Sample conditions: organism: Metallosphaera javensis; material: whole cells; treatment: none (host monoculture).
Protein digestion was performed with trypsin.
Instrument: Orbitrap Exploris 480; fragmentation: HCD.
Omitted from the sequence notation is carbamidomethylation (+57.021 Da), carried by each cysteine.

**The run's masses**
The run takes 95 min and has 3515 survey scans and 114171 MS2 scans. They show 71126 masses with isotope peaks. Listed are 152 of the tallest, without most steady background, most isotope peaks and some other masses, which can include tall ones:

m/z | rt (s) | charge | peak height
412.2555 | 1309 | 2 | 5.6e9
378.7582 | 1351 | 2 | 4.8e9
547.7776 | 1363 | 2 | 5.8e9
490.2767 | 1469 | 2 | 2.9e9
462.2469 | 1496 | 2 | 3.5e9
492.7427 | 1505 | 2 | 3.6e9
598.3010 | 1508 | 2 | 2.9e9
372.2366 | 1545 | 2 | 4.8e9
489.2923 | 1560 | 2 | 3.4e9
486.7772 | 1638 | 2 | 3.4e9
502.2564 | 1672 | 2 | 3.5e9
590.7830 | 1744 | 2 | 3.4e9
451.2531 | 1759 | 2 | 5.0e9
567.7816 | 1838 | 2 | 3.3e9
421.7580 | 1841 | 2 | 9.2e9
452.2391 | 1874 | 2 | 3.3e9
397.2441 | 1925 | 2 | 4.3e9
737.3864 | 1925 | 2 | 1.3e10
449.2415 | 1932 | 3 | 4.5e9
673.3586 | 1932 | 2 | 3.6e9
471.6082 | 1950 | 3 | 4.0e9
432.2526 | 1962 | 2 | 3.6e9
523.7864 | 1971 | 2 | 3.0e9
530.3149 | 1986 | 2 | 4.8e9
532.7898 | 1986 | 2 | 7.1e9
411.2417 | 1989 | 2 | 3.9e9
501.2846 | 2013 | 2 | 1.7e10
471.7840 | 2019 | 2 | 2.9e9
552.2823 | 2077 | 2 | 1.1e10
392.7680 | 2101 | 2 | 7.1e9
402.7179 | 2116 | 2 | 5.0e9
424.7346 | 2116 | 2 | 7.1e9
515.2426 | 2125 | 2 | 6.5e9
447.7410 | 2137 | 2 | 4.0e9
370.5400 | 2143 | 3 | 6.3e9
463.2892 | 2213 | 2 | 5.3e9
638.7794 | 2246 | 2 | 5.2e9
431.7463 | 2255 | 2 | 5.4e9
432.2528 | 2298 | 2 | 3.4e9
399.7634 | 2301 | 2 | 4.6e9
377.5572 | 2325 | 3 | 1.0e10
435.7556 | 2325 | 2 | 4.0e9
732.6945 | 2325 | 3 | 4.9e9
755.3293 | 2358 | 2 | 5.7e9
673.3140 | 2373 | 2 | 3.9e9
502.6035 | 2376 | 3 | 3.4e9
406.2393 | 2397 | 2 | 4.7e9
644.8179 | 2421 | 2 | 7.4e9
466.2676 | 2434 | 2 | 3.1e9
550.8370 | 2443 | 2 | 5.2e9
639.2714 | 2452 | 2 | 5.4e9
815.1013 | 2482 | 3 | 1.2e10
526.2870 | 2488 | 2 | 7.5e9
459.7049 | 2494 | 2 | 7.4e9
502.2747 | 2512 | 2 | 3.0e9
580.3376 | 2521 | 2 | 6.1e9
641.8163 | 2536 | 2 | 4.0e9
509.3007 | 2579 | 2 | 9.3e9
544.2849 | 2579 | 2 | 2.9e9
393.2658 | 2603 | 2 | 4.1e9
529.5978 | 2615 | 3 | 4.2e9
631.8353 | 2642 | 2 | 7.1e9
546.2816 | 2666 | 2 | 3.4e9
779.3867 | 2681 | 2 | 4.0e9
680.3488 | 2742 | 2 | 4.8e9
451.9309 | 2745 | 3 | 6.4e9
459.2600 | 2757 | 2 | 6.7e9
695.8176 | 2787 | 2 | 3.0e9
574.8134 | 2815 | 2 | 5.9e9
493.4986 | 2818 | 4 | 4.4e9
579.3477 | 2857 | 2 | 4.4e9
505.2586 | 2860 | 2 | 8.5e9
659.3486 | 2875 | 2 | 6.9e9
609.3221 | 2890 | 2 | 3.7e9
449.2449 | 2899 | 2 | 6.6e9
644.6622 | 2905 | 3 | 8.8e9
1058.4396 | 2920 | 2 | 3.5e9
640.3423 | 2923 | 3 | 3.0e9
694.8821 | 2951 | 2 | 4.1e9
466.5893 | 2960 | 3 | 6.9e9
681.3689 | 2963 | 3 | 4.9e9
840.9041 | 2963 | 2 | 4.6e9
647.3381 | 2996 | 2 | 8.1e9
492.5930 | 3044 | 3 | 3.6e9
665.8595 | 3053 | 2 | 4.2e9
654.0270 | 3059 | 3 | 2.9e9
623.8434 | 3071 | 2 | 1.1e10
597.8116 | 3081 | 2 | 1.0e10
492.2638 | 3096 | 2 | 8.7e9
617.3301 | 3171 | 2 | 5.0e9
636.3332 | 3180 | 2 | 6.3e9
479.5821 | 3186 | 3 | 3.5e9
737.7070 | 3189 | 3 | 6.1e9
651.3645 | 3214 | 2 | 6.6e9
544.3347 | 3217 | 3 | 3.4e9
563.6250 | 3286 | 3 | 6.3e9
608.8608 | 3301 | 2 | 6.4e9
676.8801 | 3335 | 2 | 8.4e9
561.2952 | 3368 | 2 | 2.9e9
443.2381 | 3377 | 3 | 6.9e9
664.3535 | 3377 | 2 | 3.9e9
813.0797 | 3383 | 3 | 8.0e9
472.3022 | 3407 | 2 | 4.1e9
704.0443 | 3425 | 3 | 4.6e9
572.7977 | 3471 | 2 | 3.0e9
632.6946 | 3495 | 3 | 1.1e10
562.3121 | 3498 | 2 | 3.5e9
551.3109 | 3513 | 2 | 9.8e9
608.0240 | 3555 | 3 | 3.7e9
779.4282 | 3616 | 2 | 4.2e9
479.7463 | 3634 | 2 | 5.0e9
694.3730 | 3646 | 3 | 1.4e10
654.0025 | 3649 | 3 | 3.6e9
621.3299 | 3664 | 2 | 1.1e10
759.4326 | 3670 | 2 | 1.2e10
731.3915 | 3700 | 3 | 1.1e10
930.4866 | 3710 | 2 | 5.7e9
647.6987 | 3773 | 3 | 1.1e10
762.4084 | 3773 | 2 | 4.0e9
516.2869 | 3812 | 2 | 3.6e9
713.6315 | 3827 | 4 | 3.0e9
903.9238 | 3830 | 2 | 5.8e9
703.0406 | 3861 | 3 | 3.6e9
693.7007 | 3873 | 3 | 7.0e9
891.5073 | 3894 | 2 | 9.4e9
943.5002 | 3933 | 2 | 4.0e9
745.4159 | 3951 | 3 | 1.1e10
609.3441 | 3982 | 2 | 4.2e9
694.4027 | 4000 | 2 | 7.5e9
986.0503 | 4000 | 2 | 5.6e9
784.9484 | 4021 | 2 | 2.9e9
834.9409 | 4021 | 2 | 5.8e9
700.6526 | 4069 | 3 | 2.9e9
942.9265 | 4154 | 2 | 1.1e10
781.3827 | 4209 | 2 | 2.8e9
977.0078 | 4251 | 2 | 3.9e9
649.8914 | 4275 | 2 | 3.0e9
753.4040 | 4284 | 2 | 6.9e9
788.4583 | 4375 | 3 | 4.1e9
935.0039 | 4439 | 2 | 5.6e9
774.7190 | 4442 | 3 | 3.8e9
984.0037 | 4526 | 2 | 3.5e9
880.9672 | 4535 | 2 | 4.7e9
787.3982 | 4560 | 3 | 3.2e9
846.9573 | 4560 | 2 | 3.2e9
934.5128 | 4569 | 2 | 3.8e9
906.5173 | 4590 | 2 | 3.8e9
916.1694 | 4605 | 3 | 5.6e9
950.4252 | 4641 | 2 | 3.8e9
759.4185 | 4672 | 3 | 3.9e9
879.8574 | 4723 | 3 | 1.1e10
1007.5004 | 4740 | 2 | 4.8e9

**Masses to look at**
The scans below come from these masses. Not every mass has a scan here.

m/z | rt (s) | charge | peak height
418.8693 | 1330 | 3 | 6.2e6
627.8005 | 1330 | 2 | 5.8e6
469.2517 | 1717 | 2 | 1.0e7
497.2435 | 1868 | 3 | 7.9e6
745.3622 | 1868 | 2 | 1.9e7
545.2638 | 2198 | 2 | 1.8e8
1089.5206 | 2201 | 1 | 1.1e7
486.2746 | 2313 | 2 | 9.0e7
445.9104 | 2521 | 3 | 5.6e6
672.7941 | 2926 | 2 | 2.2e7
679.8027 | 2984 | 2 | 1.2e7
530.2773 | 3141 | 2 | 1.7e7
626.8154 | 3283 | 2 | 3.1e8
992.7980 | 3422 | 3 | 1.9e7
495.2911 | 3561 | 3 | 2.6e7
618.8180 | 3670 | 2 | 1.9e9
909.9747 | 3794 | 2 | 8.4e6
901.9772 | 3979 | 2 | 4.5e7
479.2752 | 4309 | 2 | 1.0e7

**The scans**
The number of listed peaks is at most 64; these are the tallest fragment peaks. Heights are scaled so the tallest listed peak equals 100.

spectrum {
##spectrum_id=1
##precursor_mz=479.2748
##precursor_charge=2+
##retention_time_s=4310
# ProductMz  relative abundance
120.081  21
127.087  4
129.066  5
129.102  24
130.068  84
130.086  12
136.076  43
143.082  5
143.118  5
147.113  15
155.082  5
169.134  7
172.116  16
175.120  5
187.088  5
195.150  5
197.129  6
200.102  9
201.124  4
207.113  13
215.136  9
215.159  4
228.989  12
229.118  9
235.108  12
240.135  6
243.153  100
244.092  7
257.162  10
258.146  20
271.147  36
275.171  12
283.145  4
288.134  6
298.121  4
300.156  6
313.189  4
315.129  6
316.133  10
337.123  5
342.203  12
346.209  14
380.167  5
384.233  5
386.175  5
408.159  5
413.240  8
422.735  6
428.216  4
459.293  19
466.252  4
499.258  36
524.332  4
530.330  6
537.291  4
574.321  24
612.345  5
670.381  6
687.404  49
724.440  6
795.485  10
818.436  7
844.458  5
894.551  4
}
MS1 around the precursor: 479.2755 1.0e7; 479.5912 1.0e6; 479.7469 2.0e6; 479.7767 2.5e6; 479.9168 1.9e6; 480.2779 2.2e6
Labelled peaks: nothing assigned
Top hit: no confident match

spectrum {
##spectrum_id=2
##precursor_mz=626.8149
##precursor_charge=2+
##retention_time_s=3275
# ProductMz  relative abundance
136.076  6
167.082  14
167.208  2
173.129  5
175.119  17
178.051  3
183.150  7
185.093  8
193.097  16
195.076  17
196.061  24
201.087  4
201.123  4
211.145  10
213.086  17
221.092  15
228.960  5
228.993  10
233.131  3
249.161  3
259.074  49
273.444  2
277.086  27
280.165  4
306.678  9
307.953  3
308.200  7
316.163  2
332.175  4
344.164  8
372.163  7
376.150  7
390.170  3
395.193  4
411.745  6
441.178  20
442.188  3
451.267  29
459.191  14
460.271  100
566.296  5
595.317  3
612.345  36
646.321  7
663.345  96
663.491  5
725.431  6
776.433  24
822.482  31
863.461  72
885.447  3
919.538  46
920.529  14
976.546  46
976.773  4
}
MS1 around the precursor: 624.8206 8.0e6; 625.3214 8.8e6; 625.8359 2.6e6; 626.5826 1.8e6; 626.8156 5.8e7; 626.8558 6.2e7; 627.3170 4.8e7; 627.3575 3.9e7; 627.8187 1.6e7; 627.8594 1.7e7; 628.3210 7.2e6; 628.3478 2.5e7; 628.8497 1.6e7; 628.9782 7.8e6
Labelled peaks:
663.345  y5
863.461  y7
259.074  b2-H2O
976.546  y8
451.267  y3
277.086  b2
776.433  y6
175.119  y1
213.086  b2-CH4SO
459.191  b4-H2O
211.145  internal LP
646.321  y5-NH3
183.150  internal LP-CO
372.163  b3-H2O
376.150  internal PDY
136.076  immonium Y
566.296  y4
173.129  internal IS-CO
201.123  internal IS
332.175  y5^2
390.170  b3
Top hit: EM[Oxidation]ISLPDYIR, confident

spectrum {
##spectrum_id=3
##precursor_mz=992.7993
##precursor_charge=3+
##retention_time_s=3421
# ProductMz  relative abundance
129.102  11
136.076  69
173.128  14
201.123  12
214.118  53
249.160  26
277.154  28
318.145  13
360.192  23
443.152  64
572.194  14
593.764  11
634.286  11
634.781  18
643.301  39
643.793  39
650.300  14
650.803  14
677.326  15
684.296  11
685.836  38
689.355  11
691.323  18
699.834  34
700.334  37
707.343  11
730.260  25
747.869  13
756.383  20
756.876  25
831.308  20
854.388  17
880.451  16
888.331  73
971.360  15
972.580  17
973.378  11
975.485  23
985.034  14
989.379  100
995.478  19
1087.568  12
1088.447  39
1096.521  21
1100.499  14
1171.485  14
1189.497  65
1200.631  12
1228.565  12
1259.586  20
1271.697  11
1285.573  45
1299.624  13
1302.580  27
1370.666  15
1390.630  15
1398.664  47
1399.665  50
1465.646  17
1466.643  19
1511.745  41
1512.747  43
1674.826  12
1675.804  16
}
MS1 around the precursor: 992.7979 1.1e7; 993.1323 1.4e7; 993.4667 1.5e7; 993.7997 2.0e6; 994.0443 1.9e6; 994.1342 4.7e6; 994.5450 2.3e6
Labelled peaks:
989.379  y10
888.331  y9
136.076  immonium Y
1189.497  y12
443.152  y4
214.118  b2
1399.665  b13 M+1
1398.664  b13
1285.573  b12
1512.747  b14 M+1
1511.745  b14
1088.447  y11
700.334  b7
699.834  b13^2
277.154  internal LY
1302.580  y13
249.160  internal LY-CO
730.260  y7
831.308  y8
756.383  b14^2
1466.643  y14 M+1
634.781  b12-NH3^2
691.323  b13-NH3^2
1465.646  y14
971.360  y10-H2O
1370.666  a13
173.128  internal TV-CO
1100.499  b10
572.194  y5
1171.485  y12-H2O
747.869  b14-NH3^2
201.123  internal TV
1228.565  b11
634.286  b12-H2O^2
Top hit: VNVNTGDREDQGILYLTVTGTSAEHGDD, confident

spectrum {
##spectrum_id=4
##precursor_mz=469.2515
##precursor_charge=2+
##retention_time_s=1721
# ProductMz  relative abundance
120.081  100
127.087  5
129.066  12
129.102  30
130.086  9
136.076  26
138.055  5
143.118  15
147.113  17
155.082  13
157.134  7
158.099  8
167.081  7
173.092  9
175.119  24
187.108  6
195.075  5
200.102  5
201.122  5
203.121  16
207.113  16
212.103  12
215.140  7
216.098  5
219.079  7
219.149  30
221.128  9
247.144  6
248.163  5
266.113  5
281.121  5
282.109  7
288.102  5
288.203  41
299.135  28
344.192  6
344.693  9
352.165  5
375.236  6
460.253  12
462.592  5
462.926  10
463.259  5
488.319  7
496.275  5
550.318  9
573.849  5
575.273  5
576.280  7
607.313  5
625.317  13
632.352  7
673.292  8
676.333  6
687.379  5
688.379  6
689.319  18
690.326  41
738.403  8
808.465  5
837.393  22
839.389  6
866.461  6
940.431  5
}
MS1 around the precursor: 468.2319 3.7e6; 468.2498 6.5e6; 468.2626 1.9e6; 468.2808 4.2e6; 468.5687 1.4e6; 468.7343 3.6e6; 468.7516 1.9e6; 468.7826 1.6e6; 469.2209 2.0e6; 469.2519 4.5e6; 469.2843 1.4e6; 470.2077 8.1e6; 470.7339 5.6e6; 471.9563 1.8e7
Labelled peaks:
120.081  immonium F
129.102  y1-H2O
147.113  y1
625.317  y5
129.066  b2
460.253  precursor-H2O^2
130.086  y1-NH3
738.403  y6
866.461  y8
496.275  y4
607.313  y5-H2O
200.102  b3
Top hit: AGAIETTFK, confident

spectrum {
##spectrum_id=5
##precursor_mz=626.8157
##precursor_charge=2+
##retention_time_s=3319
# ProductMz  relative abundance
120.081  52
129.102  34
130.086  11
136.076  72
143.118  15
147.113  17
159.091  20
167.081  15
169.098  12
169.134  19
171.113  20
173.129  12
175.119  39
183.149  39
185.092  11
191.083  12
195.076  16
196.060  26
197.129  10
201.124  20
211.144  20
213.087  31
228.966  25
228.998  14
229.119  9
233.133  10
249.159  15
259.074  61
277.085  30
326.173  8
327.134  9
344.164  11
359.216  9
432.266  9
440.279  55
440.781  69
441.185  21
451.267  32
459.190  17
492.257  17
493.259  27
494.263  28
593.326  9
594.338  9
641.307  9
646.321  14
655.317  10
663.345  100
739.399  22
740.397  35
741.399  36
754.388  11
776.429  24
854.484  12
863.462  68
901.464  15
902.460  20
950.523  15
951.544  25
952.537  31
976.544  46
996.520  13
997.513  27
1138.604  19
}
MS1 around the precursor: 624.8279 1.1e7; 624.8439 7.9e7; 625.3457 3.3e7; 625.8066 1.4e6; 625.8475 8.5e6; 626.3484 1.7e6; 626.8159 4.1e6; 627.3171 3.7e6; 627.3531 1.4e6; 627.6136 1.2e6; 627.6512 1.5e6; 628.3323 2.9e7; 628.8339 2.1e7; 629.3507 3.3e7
Same precursor as scan 2. Recurring here: that scan's b2, y1, y3, y5, y6, y7 and y8.
Labelled peaks:
663.345  y5
136.076  immonium Y
863.462  y7
259.074  b2-H2O
976.544  y8
175.119  y1
451.267  y3
213.087  b2-CH4SO
277.085  b2
776.429  y6
459.190  b4-H2O
646.321  y5-NH3
326.173  b3-CH4SO
Top hit: EM[Oxidation]ISLPDYIR, confident

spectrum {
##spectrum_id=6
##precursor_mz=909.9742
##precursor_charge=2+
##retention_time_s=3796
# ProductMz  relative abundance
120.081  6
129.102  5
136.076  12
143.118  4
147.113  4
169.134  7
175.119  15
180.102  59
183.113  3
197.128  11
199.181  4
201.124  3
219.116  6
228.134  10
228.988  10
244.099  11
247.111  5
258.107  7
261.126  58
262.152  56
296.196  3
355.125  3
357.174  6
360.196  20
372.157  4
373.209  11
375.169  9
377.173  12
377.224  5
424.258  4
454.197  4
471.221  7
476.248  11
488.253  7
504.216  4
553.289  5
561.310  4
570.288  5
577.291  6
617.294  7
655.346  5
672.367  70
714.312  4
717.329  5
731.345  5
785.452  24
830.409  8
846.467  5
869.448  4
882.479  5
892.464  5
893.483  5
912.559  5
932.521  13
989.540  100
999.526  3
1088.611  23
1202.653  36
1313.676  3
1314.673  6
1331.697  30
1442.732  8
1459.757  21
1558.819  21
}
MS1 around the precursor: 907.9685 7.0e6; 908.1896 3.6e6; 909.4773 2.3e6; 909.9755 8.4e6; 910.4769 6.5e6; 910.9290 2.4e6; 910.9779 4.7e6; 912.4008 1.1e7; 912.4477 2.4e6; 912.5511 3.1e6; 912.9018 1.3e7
Labelled peaks:
989.540  y9
672.367  y6
261.126  b2
262.152  y2
1202.653  y11
1331.697  y12
785.452  y7
1088.611  y10
1558.819  y14
1459.757  y13
360.196  b3
175.119  y1
932.521  y8
197.128  b2-CH4SO
476.248  y4
228.134  internal VQ
375.169  internal M[Oxidation]VQ
1442.732  y13-NH3
830.409  b7
471.221  internal VQEN
258.107  internal QE
488.253  b4
617.294  b5
120.081  immonium F
219.116  internal M[Oxidation]V-CO
1314.673  y12-NH3
247.111  internal M[Oxidation]V
655.346  y6-NH3
731.345  b6
504.216  internal M[Oxidation]VQE
714.312  b6-NH3
424.258  b4-CH4SO
296.196  b3-CH4SO
1313.676  y12-H2O
Top hit: IM[Oxidation]VQENVGFLPVVDSR, confident

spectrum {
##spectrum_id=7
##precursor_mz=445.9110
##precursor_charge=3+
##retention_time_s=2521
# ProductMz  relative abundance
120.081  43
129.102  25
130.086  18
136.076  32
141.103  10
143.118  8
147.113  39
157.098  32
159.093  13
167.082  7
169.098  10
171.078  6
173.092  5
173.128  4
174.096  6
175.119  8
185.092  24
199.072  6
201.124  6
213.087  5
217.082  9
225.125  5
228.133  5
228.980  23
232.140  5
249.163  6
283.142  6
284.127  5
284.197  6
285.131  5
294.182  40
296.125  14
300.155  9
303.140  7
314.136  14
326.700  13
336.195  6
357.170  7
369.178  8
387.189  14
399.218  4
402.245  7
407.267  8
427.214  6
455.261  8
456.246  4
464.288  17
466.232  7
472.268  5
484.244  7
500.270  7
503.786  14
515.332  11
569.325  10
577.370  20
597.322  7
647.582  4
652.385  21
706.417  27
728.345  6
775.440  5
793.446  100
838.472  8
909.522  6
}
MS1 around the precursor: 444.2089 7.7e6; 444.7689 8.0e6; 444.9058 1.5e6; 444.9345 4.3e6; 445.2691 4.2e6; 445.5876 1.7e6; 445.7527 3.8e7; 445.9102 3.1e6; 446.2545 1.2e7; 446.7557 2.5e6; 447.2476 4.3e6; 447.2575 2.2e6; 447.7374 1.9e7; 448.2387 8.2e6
Labelled peaks:
652.385  y5
503.786  y8^2
159.093  immonium W
326.700  y5^2
515.332  y4
217.082  b2
838.472  y6
455.261  y7^2
175.119  y1
402.245  y3
336.195  y8^3
199.072  b2-H2O
909.522  y7
427.214  b4
Top hit: ESIPAWHIQVR, confident

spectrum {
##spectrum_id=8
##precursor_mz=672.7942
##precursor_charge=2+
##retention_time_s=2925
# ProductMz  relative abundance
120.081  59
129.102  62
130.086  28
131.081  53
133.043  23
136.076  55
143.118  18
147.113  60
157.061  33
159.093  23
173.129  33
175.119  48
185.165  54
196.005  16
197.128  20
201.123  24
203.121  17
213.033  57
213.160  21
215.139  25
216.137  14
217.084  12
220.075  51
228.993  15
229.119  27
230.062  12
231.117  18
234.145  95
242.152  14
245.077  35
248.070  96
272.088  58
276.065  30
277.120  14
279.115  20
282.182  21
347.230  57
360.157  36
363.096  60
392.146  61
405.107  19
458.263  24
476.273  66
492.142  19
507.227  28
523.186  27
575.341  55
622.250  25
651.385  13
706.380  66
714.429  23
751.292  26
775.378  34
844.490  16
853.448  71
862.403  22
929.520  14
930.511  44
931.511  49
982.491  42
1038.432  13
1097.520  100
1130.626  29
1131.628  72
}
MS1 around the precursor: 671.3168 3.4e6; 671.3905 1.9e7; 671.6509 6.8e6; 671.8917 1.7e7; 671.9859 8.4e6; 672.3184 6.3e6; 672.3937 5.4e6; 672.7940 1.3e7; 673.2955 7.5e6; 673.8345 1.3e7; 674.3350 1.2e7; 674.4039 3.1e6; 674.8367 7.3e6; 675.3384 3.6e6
Labelled peaks:
1097.520  y9
248.070  b2
234.145  y2
853.448  y7
476.273  y4
706.380  y6
129.102  y1-H2O
392.146  internal DEF
363.096  b3
147.113  y1
120.081  immonium F
347.230  y3
575.341  y5
220.075  a2
982.491  y8
360.157  internal MVE
245.077  internal DE
173.129  internal IS-CO
276.065  internal CD
130.086  y1-NH3
507.227  internal EFMV
523.186  internal DEFM
229.119  internal VE
201.123  internal IS
458.263  y4-H2O
133.043  immonium C(cam)
279.115  internal FM
405.107  internal CDE
492.142  b4
231.117  internal MV
203.121  internal MV-CO
216.137  y2-H2O
277.120  internal EF
230.062  b2-H2O
217.084  internal DE-CO
Top hit: SCDEFMVEISK, confident

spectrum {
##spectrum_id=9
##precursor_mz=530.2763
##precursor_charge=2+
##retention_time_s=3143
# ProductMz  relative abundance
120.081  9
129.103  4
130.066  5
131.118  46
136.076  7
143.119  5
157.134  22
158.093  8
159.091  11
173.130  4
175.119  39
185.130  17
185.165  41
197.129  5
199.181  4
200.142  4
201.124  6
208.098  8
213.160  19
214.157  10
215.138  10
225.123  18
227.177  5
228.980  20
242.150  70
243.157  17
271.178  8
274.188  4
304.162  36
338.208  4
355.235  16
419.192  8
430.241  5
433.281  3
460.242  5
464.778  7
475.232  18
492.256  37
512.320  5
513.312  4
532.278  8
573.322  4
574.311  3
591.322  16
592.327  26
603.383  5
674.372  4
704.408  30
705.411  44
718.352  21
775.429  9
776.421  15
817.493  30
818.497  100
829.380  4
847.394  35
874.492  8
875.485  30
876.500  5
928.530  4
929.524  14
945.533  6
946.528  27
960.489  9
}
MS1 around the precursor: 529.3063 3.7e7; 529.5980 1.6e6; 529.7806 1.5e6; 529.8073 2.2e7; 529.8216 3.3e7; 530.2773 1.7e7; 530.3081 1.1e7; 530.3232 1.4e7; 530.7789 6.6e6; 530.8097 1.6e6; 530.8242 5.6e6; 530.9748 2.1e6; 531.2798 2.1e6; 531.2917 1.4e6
Labelled peaks:
185.165  a2
175.119  y1
304.162  y2
847.394  y6
718.352  y5
213.160  b2
159.091  immonium W
960.489  y7
532.278  y4
158.093  y1-NH3
419.192  y3
829.380  y6-H2O
Top hit: VLEWLDER, confident

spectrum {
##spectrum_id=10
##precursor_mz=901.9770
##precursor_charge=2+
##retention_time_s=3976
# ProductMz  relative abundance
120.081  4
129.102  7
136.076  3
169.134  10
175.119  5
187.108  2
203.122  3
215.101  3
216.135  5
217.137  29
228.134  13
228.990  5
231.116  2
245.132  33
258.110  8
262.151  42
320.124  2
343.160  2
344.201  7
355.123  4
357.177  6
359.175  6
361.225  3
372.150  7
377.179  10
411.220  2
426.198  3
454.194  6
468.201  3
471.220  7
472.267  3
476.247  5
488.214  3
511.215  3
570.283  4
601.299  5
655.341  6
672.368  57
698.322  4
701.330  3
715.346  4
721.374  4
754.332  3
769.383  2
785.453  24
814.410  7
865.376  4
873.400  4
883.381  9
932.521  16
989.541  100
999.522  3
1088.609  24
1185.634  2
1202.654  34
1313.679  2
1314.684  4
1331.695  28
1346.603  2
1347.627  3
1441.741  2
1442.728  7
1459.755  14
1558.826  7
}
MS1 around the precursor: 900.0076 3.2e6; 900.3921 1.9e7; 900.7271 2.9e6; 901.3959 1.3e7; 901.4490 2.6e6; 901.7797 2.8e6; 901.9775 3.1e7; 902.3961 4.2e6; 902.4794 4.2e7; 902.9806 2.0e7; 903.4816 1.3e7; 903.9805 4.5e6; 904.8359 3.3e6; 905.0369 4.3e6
Relative to scan 6, the neutral mass is about 15.99 Da lighter. Recurring here: scan 6's y7, y8, y9, y10, y11, y12, y13 and y14. Shifted by that mass: scan 6's b2 to 245.132, b3 to 344.201, b5 to 601.299, b6 to 715.346, b7 to 814.410.
Labelled peaks:
989.541  y9
672.368  y6
262.151  y2
1202.654  y11
245.132  b2
217.137  a2
1331.695  y12
1088.609  y10
785.453  y7
932.521  y8
1459.755  y13
228.134  internal VQ
377.179  y3
258.110  internal QE
1558.826  y14
1442.728  y13-NH3
471.220  internal VQEN
372.150  internal QEN
344.201  b3
814.410  b7
359.175  internal MVQ
357.177  internal VQE
655.341  y6-NH3
476.247  y4
601.299  b5
175.119  y1
715.346  b6
698.322  b6-NH3
1314.684  y12-H2O M+1
120.081  immonium F
721.374  y13-H2O^2
203.122  internal MV-CO
488.214  internal MVQE
215.101  internal VD
1313.679  y12-H2O
231.116  internal MV
343.160  internal ENV
1441.741  y13-H2O
1185.634  y11-NH3
187.108  internal VD-CO
Top hit: IMVQENVGFLPVVDSR, confident

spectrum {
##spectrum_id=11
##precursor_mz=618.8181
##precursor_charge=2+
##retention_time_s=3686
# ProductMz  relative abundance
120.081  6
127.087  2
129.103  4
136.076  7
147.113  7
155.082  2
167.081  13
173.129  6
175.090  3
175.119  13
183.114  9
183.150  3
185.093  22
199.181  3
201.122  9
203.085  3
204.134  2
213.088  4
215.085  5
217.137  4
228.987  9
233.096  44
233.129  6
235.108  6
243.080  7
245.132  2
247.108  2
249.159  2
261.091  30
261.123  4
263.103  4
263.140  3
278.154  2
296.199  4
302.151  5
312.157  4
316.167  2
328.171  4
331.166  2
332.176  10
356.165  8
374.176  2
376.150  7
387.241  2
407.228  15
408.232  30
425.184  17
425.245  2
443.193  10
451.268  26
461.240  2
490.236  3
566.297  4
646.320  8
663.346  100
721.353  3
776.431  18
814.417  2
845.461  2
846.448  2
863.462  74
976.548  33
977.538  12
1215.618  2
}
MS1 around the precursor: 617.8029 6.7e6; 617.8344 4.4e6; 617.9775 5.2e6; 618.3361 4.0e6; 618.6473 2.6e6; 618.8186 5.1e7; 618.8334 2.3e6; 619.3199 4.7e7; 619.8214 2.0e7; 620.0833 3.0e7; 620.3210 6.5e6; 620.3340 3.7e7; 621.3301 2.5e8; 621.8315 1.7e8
Against scan 2, this peptide measures about 15.99 Da lighter. Shared peaks include scan 2's y1, y3, y4, y5, y5^2, y6, y7 and y8. Shifted by that mass: scan 2's b2 to 261.091, b3 to 374.176.
Labelled peaks:
663.346  y5
863.462  y7
233.096  a2
976.548  y8
261.091  b2
451.268  y3
185.093  internal PD-CO
776.431  y6
175.119  y1
443.193  b4-H2O
332.176  y5^2
183.114  internal IS-H2O
201.122  internal IS
356.165  b3-H2O
646.320  y5-NH3
243.080  b2-H2O
376.150  internal PDY
136.076  immonium Y
173.129  internal IS-CO
566.297  y4
217.137  internal MI-CO
213.088  internal PD
374.176  b3
245.132  internal MI
Top hit: EMISLPDYIR, confident

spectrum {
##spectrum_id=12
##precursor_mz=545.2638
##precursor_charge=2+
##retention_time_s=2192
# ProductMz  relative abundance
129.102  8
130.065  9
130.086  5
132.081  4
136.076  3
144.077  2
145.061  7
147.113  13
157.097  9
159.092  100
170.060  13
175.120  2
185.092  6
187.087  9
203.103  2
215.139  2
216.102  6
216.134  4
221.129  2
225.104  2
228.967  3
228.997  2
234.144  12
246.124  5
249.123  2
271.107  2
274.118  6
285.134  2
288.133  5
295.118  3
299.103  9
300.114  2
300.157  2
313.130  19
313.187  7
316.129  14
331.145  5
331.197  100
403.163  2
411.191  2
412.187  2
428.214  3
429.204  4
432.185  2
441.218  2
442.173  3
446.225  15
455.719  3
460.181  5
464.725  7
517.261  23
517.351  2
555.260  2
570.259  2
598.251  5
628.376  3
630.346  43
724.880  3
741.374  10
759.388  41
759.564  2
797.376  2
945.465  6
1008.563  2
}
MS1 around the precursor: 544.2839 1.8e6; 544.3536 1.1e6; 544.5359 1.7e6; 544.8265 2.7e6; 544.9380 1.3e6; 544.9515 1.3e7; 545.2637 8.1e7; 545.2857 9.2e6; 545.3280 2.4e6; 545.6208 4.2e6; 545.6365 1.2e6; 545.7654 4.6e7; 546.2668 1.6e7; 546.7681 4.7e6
Labelled peaks:
331.197  y3
159.092  immonium W
630.346  y6
759.388  y7
517.261  y5
313.130  b3-H2O
446.225  y4
316.129  internal WE
147.113  y1
234.144  y2
741.374  y7-H2O
157.097  internal PS-CO
129.102  y1-H2O
313.187  y3-H2O
464.725  y8-NH3^2
145.061  b2
185.092  internal PS
274.118  internal SW
945.465  y8
246.124  internal SW-CO
460.181  b4
130.086  y1-NH3
288.133  internal WE-CO
216.134  y2-H2O
442.173  b4-H2O
428.214  y4-H2O
300.157  internal LAD
432.185  a4
403.163  internal SWE
555.260  b5-H2O
Top hit: GSWELADPSK, confident

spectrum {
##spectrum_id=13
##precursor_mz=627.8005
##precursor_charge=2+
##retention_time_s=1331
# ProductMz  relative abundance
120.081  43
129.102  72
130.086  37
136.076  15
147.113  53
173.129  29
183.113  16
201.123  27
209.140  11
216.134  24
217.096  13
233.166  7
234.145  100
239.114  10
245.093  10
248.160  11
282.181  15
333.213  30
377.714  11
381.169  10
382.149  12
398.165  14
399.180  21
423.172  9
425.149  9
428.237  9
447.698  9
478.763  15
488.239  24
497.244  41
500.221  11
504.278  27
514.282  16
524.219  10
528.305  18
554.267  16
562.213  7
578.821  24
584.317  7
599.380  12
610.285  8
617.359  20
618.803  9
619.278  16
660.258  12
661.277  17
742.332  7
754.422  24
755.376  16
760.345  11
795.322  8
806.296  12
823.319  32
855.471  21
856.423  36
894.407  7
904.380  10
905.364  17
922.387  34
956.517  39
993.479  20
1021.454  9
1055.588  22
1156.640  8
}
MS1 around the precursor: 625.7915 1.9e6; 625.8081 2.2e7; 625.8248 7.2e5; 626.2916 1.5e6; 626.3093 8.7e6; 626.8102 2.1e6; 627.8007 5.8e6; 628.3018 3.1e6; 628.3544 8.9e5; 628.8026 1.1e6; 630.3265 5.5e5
Labelled peaks:
234.145  y2
129.102  y1-H2O
147.113  y1
120.081  immonium F
497.244  y8^2
130.086  y1-NH3
856.423  y7
922.387  b7
823.319  b6
333.213  y3
488.239  y8-H2O^2
216.134  y2-H2O
399.180  b3
993.479  y8
905.364  b7-NH3
554.267  y9^2
755.376  y6
136.076  immonium Y
806.296  b6-NH3
660.258  b5
382.149  b3-NH3
500.221  b4
904.380  b7-H2O
245.093  b2-NH3
524.219  internal TCYV
381.169  b3-H2O
239.114  internal HT
425.149  internal TCY
423.172  internal CYV
1021.454  b8
795.322  a6
Top hit: FNHTCYVVSK, confident
Probable second peptide in the scan: VTVTTHIGAQTK, charge 2, m/z 628.35; its peaks: b2 201.123, y2 248.160, y5 504.278, y6 617.359, y7 754.422, y8 855.471, y9 956.517, y10 1055.588

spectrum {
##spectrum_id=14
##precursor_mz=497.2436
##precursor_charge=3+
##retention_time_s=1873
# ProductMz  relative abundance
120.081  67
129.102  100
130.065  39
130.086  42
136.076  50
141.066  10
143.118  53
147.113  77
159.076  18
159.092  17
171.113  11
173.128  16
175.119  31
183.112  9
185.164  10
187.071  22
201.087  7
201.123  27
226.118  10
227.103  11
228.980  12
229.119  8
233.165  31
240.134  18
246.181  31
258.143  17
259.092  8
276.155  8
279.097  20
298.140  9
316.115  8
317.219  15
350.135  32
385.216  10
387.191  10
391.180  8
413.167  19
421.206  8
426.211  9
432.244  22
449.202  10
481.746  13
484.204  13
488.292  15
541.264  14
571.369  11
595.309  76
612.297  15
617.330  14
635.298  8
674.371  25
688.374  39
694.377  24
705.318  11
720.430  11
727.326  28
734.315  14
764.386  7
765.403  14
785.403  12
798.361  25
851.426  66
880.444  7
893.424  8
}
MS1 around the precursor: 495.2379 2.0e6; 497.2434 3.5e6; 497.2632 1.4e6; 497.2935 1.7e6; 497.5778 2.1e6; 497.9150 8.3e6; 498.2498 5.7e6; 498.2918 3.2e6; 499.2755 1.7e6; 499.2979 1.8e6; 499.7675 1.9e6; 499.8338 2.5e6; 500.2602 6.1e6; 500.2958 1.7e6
Labelled peaks:
129.102  y1-H2O
147.113  y1
130.086  y1-NH3
246.181  y2
674.371  y6
240.134  b2-H2O
159.092  immonium W
258.143  b2
785.403  y7-NH3
387.191  b3
Top hit: KEEWDQGEEIVK, fairly confident

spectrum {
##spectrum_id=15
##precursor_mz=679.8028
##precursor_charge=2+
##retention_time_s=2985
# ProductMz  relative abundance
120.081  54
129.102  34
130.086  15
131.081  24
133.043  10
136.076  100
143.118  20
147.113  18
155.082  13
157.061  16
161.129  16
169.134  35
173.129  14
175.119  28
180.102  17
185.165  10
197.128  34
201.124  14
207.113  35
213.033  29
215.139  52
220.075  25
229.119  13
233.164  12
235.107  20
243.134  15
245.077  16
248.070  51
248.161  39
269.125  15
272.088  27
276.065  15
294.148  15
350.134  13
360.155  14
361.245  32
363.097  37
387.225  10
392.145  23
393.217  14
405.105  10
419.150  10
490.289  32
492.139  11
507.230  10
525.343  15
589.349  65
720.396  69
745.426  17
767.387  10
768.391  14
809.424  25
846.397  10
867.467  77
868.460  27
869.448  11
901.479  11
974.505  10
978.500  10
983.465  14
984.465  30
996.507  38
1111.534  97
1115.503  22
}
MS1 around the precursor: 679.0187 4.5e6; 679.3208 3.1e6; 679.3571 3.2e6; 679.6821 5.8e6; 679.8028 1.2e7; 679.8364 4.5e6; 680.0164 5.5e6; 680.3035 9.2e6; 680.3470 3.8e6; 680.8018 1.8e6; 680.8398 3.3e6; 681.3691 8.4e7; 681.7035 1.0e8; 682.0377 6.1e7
Labelled peaks: nothing assigned
Top hit: none found

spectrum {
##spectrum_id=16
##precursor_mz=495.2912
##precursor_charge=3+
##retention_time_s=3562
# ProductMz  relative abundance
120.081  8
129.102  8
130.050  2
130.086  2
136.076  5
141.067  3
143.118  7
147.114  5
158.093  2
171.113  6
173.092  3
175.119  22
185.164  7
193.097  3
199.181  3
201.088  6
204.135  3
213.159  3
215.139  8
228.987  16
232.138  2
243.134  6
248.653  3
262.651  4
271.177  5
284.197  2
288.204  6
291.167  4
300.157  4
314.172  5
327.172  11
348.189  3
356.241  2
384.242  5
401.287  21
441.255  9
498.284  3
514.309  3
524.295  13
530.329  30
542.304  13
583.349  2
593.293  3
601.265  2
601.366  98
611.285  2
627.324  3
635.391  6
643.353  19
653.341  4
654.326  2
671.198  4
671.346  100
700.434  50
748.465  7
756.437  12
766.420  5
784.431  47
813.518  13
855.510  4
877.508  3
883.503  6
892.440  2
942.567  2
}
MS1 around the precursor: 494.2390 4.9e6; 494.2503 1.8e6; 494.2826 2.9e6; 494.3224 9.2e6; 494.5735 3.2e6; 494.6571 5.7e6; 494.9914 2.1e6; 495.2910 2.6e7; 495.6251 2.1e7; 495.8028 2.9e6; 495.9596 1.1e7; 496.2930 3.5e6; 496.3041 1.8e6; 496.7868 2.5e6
Labelled peaks:
671.346  b7
601.366  y5
700.434  y6
784.431  b8
530.329  y4
175.119  y1
401.287  y3
643.353  a7
524.295  b6-H2O
813.518  y7
542.304  b6
756.437  a8
327.172  b7-H2O^2
441.255  b5
215.139  internal EL-CO
185.164  internal LV-CO
143.118  internal GI-CO
243.134  internal EL
288.204  y2
201.088  internal AE
171.113  internal GI
883.503  b9
314.172  internal AEL
271.177  y2-NH3
766.420  b8-H2O
855.510  a9
262.651  b6-H2O^2
300.157  internal VAE
653.341  b7-H2O
173.092  internal AE-CO
213.159  internal LV
514.309  a6
942.567  y8
284.197  internal LVA
158.093  y1-NH3
654.326  b7-NH3
Top hit: RGGIGTELVAELIR, confident

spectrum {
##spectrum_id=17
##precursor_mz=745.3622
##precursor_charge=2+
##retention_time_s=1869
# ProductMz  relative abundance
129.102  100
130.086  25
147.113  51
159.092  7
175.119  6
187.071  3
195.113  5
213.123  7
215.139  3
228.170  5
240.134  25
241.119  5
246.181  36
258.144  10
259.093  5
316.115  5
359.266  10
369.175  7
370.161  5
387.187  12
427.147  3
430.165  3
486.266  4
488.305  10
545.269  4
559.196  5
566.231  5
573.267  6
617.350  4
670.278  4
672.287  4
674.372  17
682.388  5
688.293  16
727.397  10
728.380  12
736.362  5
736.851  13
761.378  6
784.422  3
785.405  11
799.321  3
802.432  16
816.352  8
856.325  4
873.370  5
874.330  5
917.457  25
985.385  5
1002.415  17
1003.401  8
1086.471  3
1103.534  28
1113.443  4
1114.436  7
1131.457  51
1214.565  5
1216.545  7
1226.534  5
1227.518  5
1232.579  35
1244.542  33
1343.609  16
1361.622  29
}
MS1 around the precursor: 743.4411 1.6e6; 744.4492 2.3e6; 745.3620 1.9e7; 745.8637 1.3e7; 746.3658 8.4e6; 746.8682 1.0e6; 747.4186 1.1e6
Same neutral mass as scan 14, at another charge and at about the same time. Shared peaks include scan 14's b2, b3, y1, y2 and y6.
Labelled peaks:
129.102  y1-H2O
1131.457  b9
147.113  y1
246.181  y2
1232.579  y10
1244.542  b10
1361.622  y11
1103.534  y9
130.086  y1-NH3
917.457  y8
240.134  b2-H2O
1002.415  b8
674.372  y6
688.293  b5
802.432  y7
1343.609  b11
736.851  precursor-NH3^2
387.187  b3
785.405  y7-NH3
488.305  y4
258.144  b2
359.266  y3
816.352  b6
1114.436  b9-NH3
159.092  immonium W
1216.545  a10
369.175  b3-H2O
573.267  b4
241.119  b2-NH3
566.231  b9^2
873.370  b7
1214.565  y10-H2O
259.093  internal EE
1227.518  b10-NH3
316.115  internal GEE
736.362  precursor-H2O^2
1226.534  b10-H2O
228.170  y2-H2O
370.161  b3-NH3
985.385  b8-NH3
1113.443  b9-H2O
545.269  a4
617.350  y5
670.278  b5-H2O
784.422  y7-H2O
799.321  b6-NH3
187.071  internal GE
Top hit: KEEWDQGEEIVK, confident

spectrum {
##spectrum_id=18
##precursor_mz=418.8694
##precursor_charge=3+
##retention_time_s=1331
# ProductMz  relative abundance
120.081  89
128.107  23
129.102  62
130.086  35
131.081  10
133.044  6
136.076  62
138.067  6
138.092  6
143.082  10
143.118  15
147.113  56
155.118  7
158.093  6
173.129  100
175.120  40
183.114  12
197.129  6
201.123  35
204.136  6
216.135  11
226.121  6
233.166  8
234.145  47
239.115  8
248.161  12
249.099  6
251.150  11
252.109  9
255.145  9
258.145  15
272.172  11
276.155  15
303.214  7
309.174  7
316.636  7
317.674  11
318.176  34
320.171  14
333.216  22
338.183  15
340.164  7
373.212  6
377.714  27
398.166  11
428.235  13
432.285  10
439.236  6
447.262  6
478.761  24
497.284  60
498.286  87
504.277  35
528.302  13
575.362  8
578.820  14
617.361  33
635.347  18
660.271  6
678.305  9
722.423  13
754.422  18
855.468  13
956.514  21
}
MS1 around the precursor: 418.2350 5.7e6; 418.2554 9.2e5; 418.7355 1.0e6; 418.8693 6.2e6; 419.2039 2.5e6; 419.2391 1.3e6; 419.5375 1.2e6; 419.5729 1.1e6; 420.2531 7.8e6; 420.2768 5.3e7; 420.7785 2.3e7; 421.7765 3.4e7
The same neutral mass as scan 13, at another charge and at about the same time. Shared peaks include that scan's y1, y2 and y3.
Labelled peaks:
120.081  immonium F
136.076  immonium Y
129.102  y1-H2O
147.113  y1
234.145  y2
130.086  y1-NH3
333.216  y3
216.135  y2-H2O
432.285  y4
133.044  immonium C(cam)
Top hit: FNHTCYVVSK, fairly confident
Probable second peptide in the scan: VTVTTHIGAQTK, charge 3, m/z 419.24; its peaks: b2 201.123, y2 248.161, y5 504.277, y6 617.361, y7 754.422, y8 855.468, y9 956.514

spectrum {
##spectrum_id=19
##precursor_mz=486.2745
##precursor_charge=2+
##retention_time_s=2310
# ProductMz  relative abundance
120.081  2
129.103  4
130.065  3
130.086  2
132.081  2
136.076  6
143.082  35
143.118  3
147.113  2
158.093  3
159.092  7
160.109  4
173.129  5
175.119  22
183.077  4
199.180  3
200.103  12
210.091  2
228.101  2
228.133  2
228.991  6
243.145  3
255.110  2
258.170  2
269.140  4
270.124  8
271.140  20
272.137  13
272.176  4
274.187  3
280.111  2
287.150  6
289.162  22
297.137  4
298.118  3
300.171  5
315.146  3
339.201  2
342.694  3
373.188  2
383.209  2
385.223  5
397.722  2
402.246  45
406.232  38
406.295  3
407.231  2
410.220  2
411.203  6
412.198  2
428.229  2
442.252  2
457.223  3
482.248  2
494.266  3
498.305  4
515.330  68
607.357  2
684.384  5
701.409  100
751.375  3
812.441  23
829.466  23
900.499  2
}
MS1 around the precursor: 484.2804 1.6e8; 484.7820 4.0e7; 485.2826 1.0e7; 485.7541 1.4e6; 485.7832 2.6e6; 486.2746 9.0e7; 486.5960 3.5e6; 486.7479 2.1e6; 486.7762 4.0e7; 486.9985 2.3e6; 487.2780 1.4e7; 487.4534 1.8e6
Labelled peaks:
701.409  y5
515.330  y4
402.246  y3
143.082  b2
829.466  y6
812.441  y6-NH3
289.162  y2
175.119  y1
271.140  b3
272.137  y2-NH3
200.103  internal AQ
159.092  immonium W
287.150  internal QW-CO
300.171  internal WL
385.223  y3-NH3
684.384  y5-NH3
498.305  y4-NH3
272.176  internal WL-CO
315.146  internal QW
158.093  y1-NH3
457.223  b4
243.145  a3
342.694  y5-NH3^2
428.229  internal QWL
228.133  internal LN
900.499  y7
258.170  y4^2
Top hit: AAQWLLNR, fairly confident; else AAQWLINR, doubtful
The I/L forms fit the peaks equally well.

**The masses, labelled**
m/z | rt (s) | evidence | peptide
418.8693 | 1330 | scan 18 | FNHTCYVVSK
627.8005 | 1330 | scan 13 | FNHTCYVVSK
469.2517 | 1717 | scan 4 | AGAIETTFK
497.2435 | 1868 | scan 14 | KEEWDQGEEIVK
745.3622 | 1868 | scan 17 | KEEWDQGEEIVK
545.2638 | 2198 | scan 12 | GSWELADPSK
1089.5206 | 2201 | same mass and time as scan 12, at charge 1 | GSWELADPSK
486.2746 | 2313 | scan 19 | AAQWLLNR
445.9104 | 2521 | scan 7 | ESIPAWHIQVR
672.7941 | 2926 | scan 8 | SCDEFMVEISK
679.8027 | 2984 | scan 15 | unknown
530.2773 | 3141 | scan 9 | VLEWLDER
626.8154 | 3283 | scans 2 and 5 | EM[Oxidation]ISLPDYIR
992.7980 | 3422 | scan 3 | VNVNTGDREDQGILYLTVTGTSAEHGDD
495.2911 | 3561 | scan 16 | RGGIGTELVAELIR
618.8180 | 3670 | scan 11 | EMISLPDYIR
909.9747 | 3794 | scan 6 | IM[Oxidation]VQENVGFLPVVDSR
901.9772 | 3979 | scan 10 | IMVQENVGFLPVVDSR
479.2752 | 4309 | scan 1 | unknown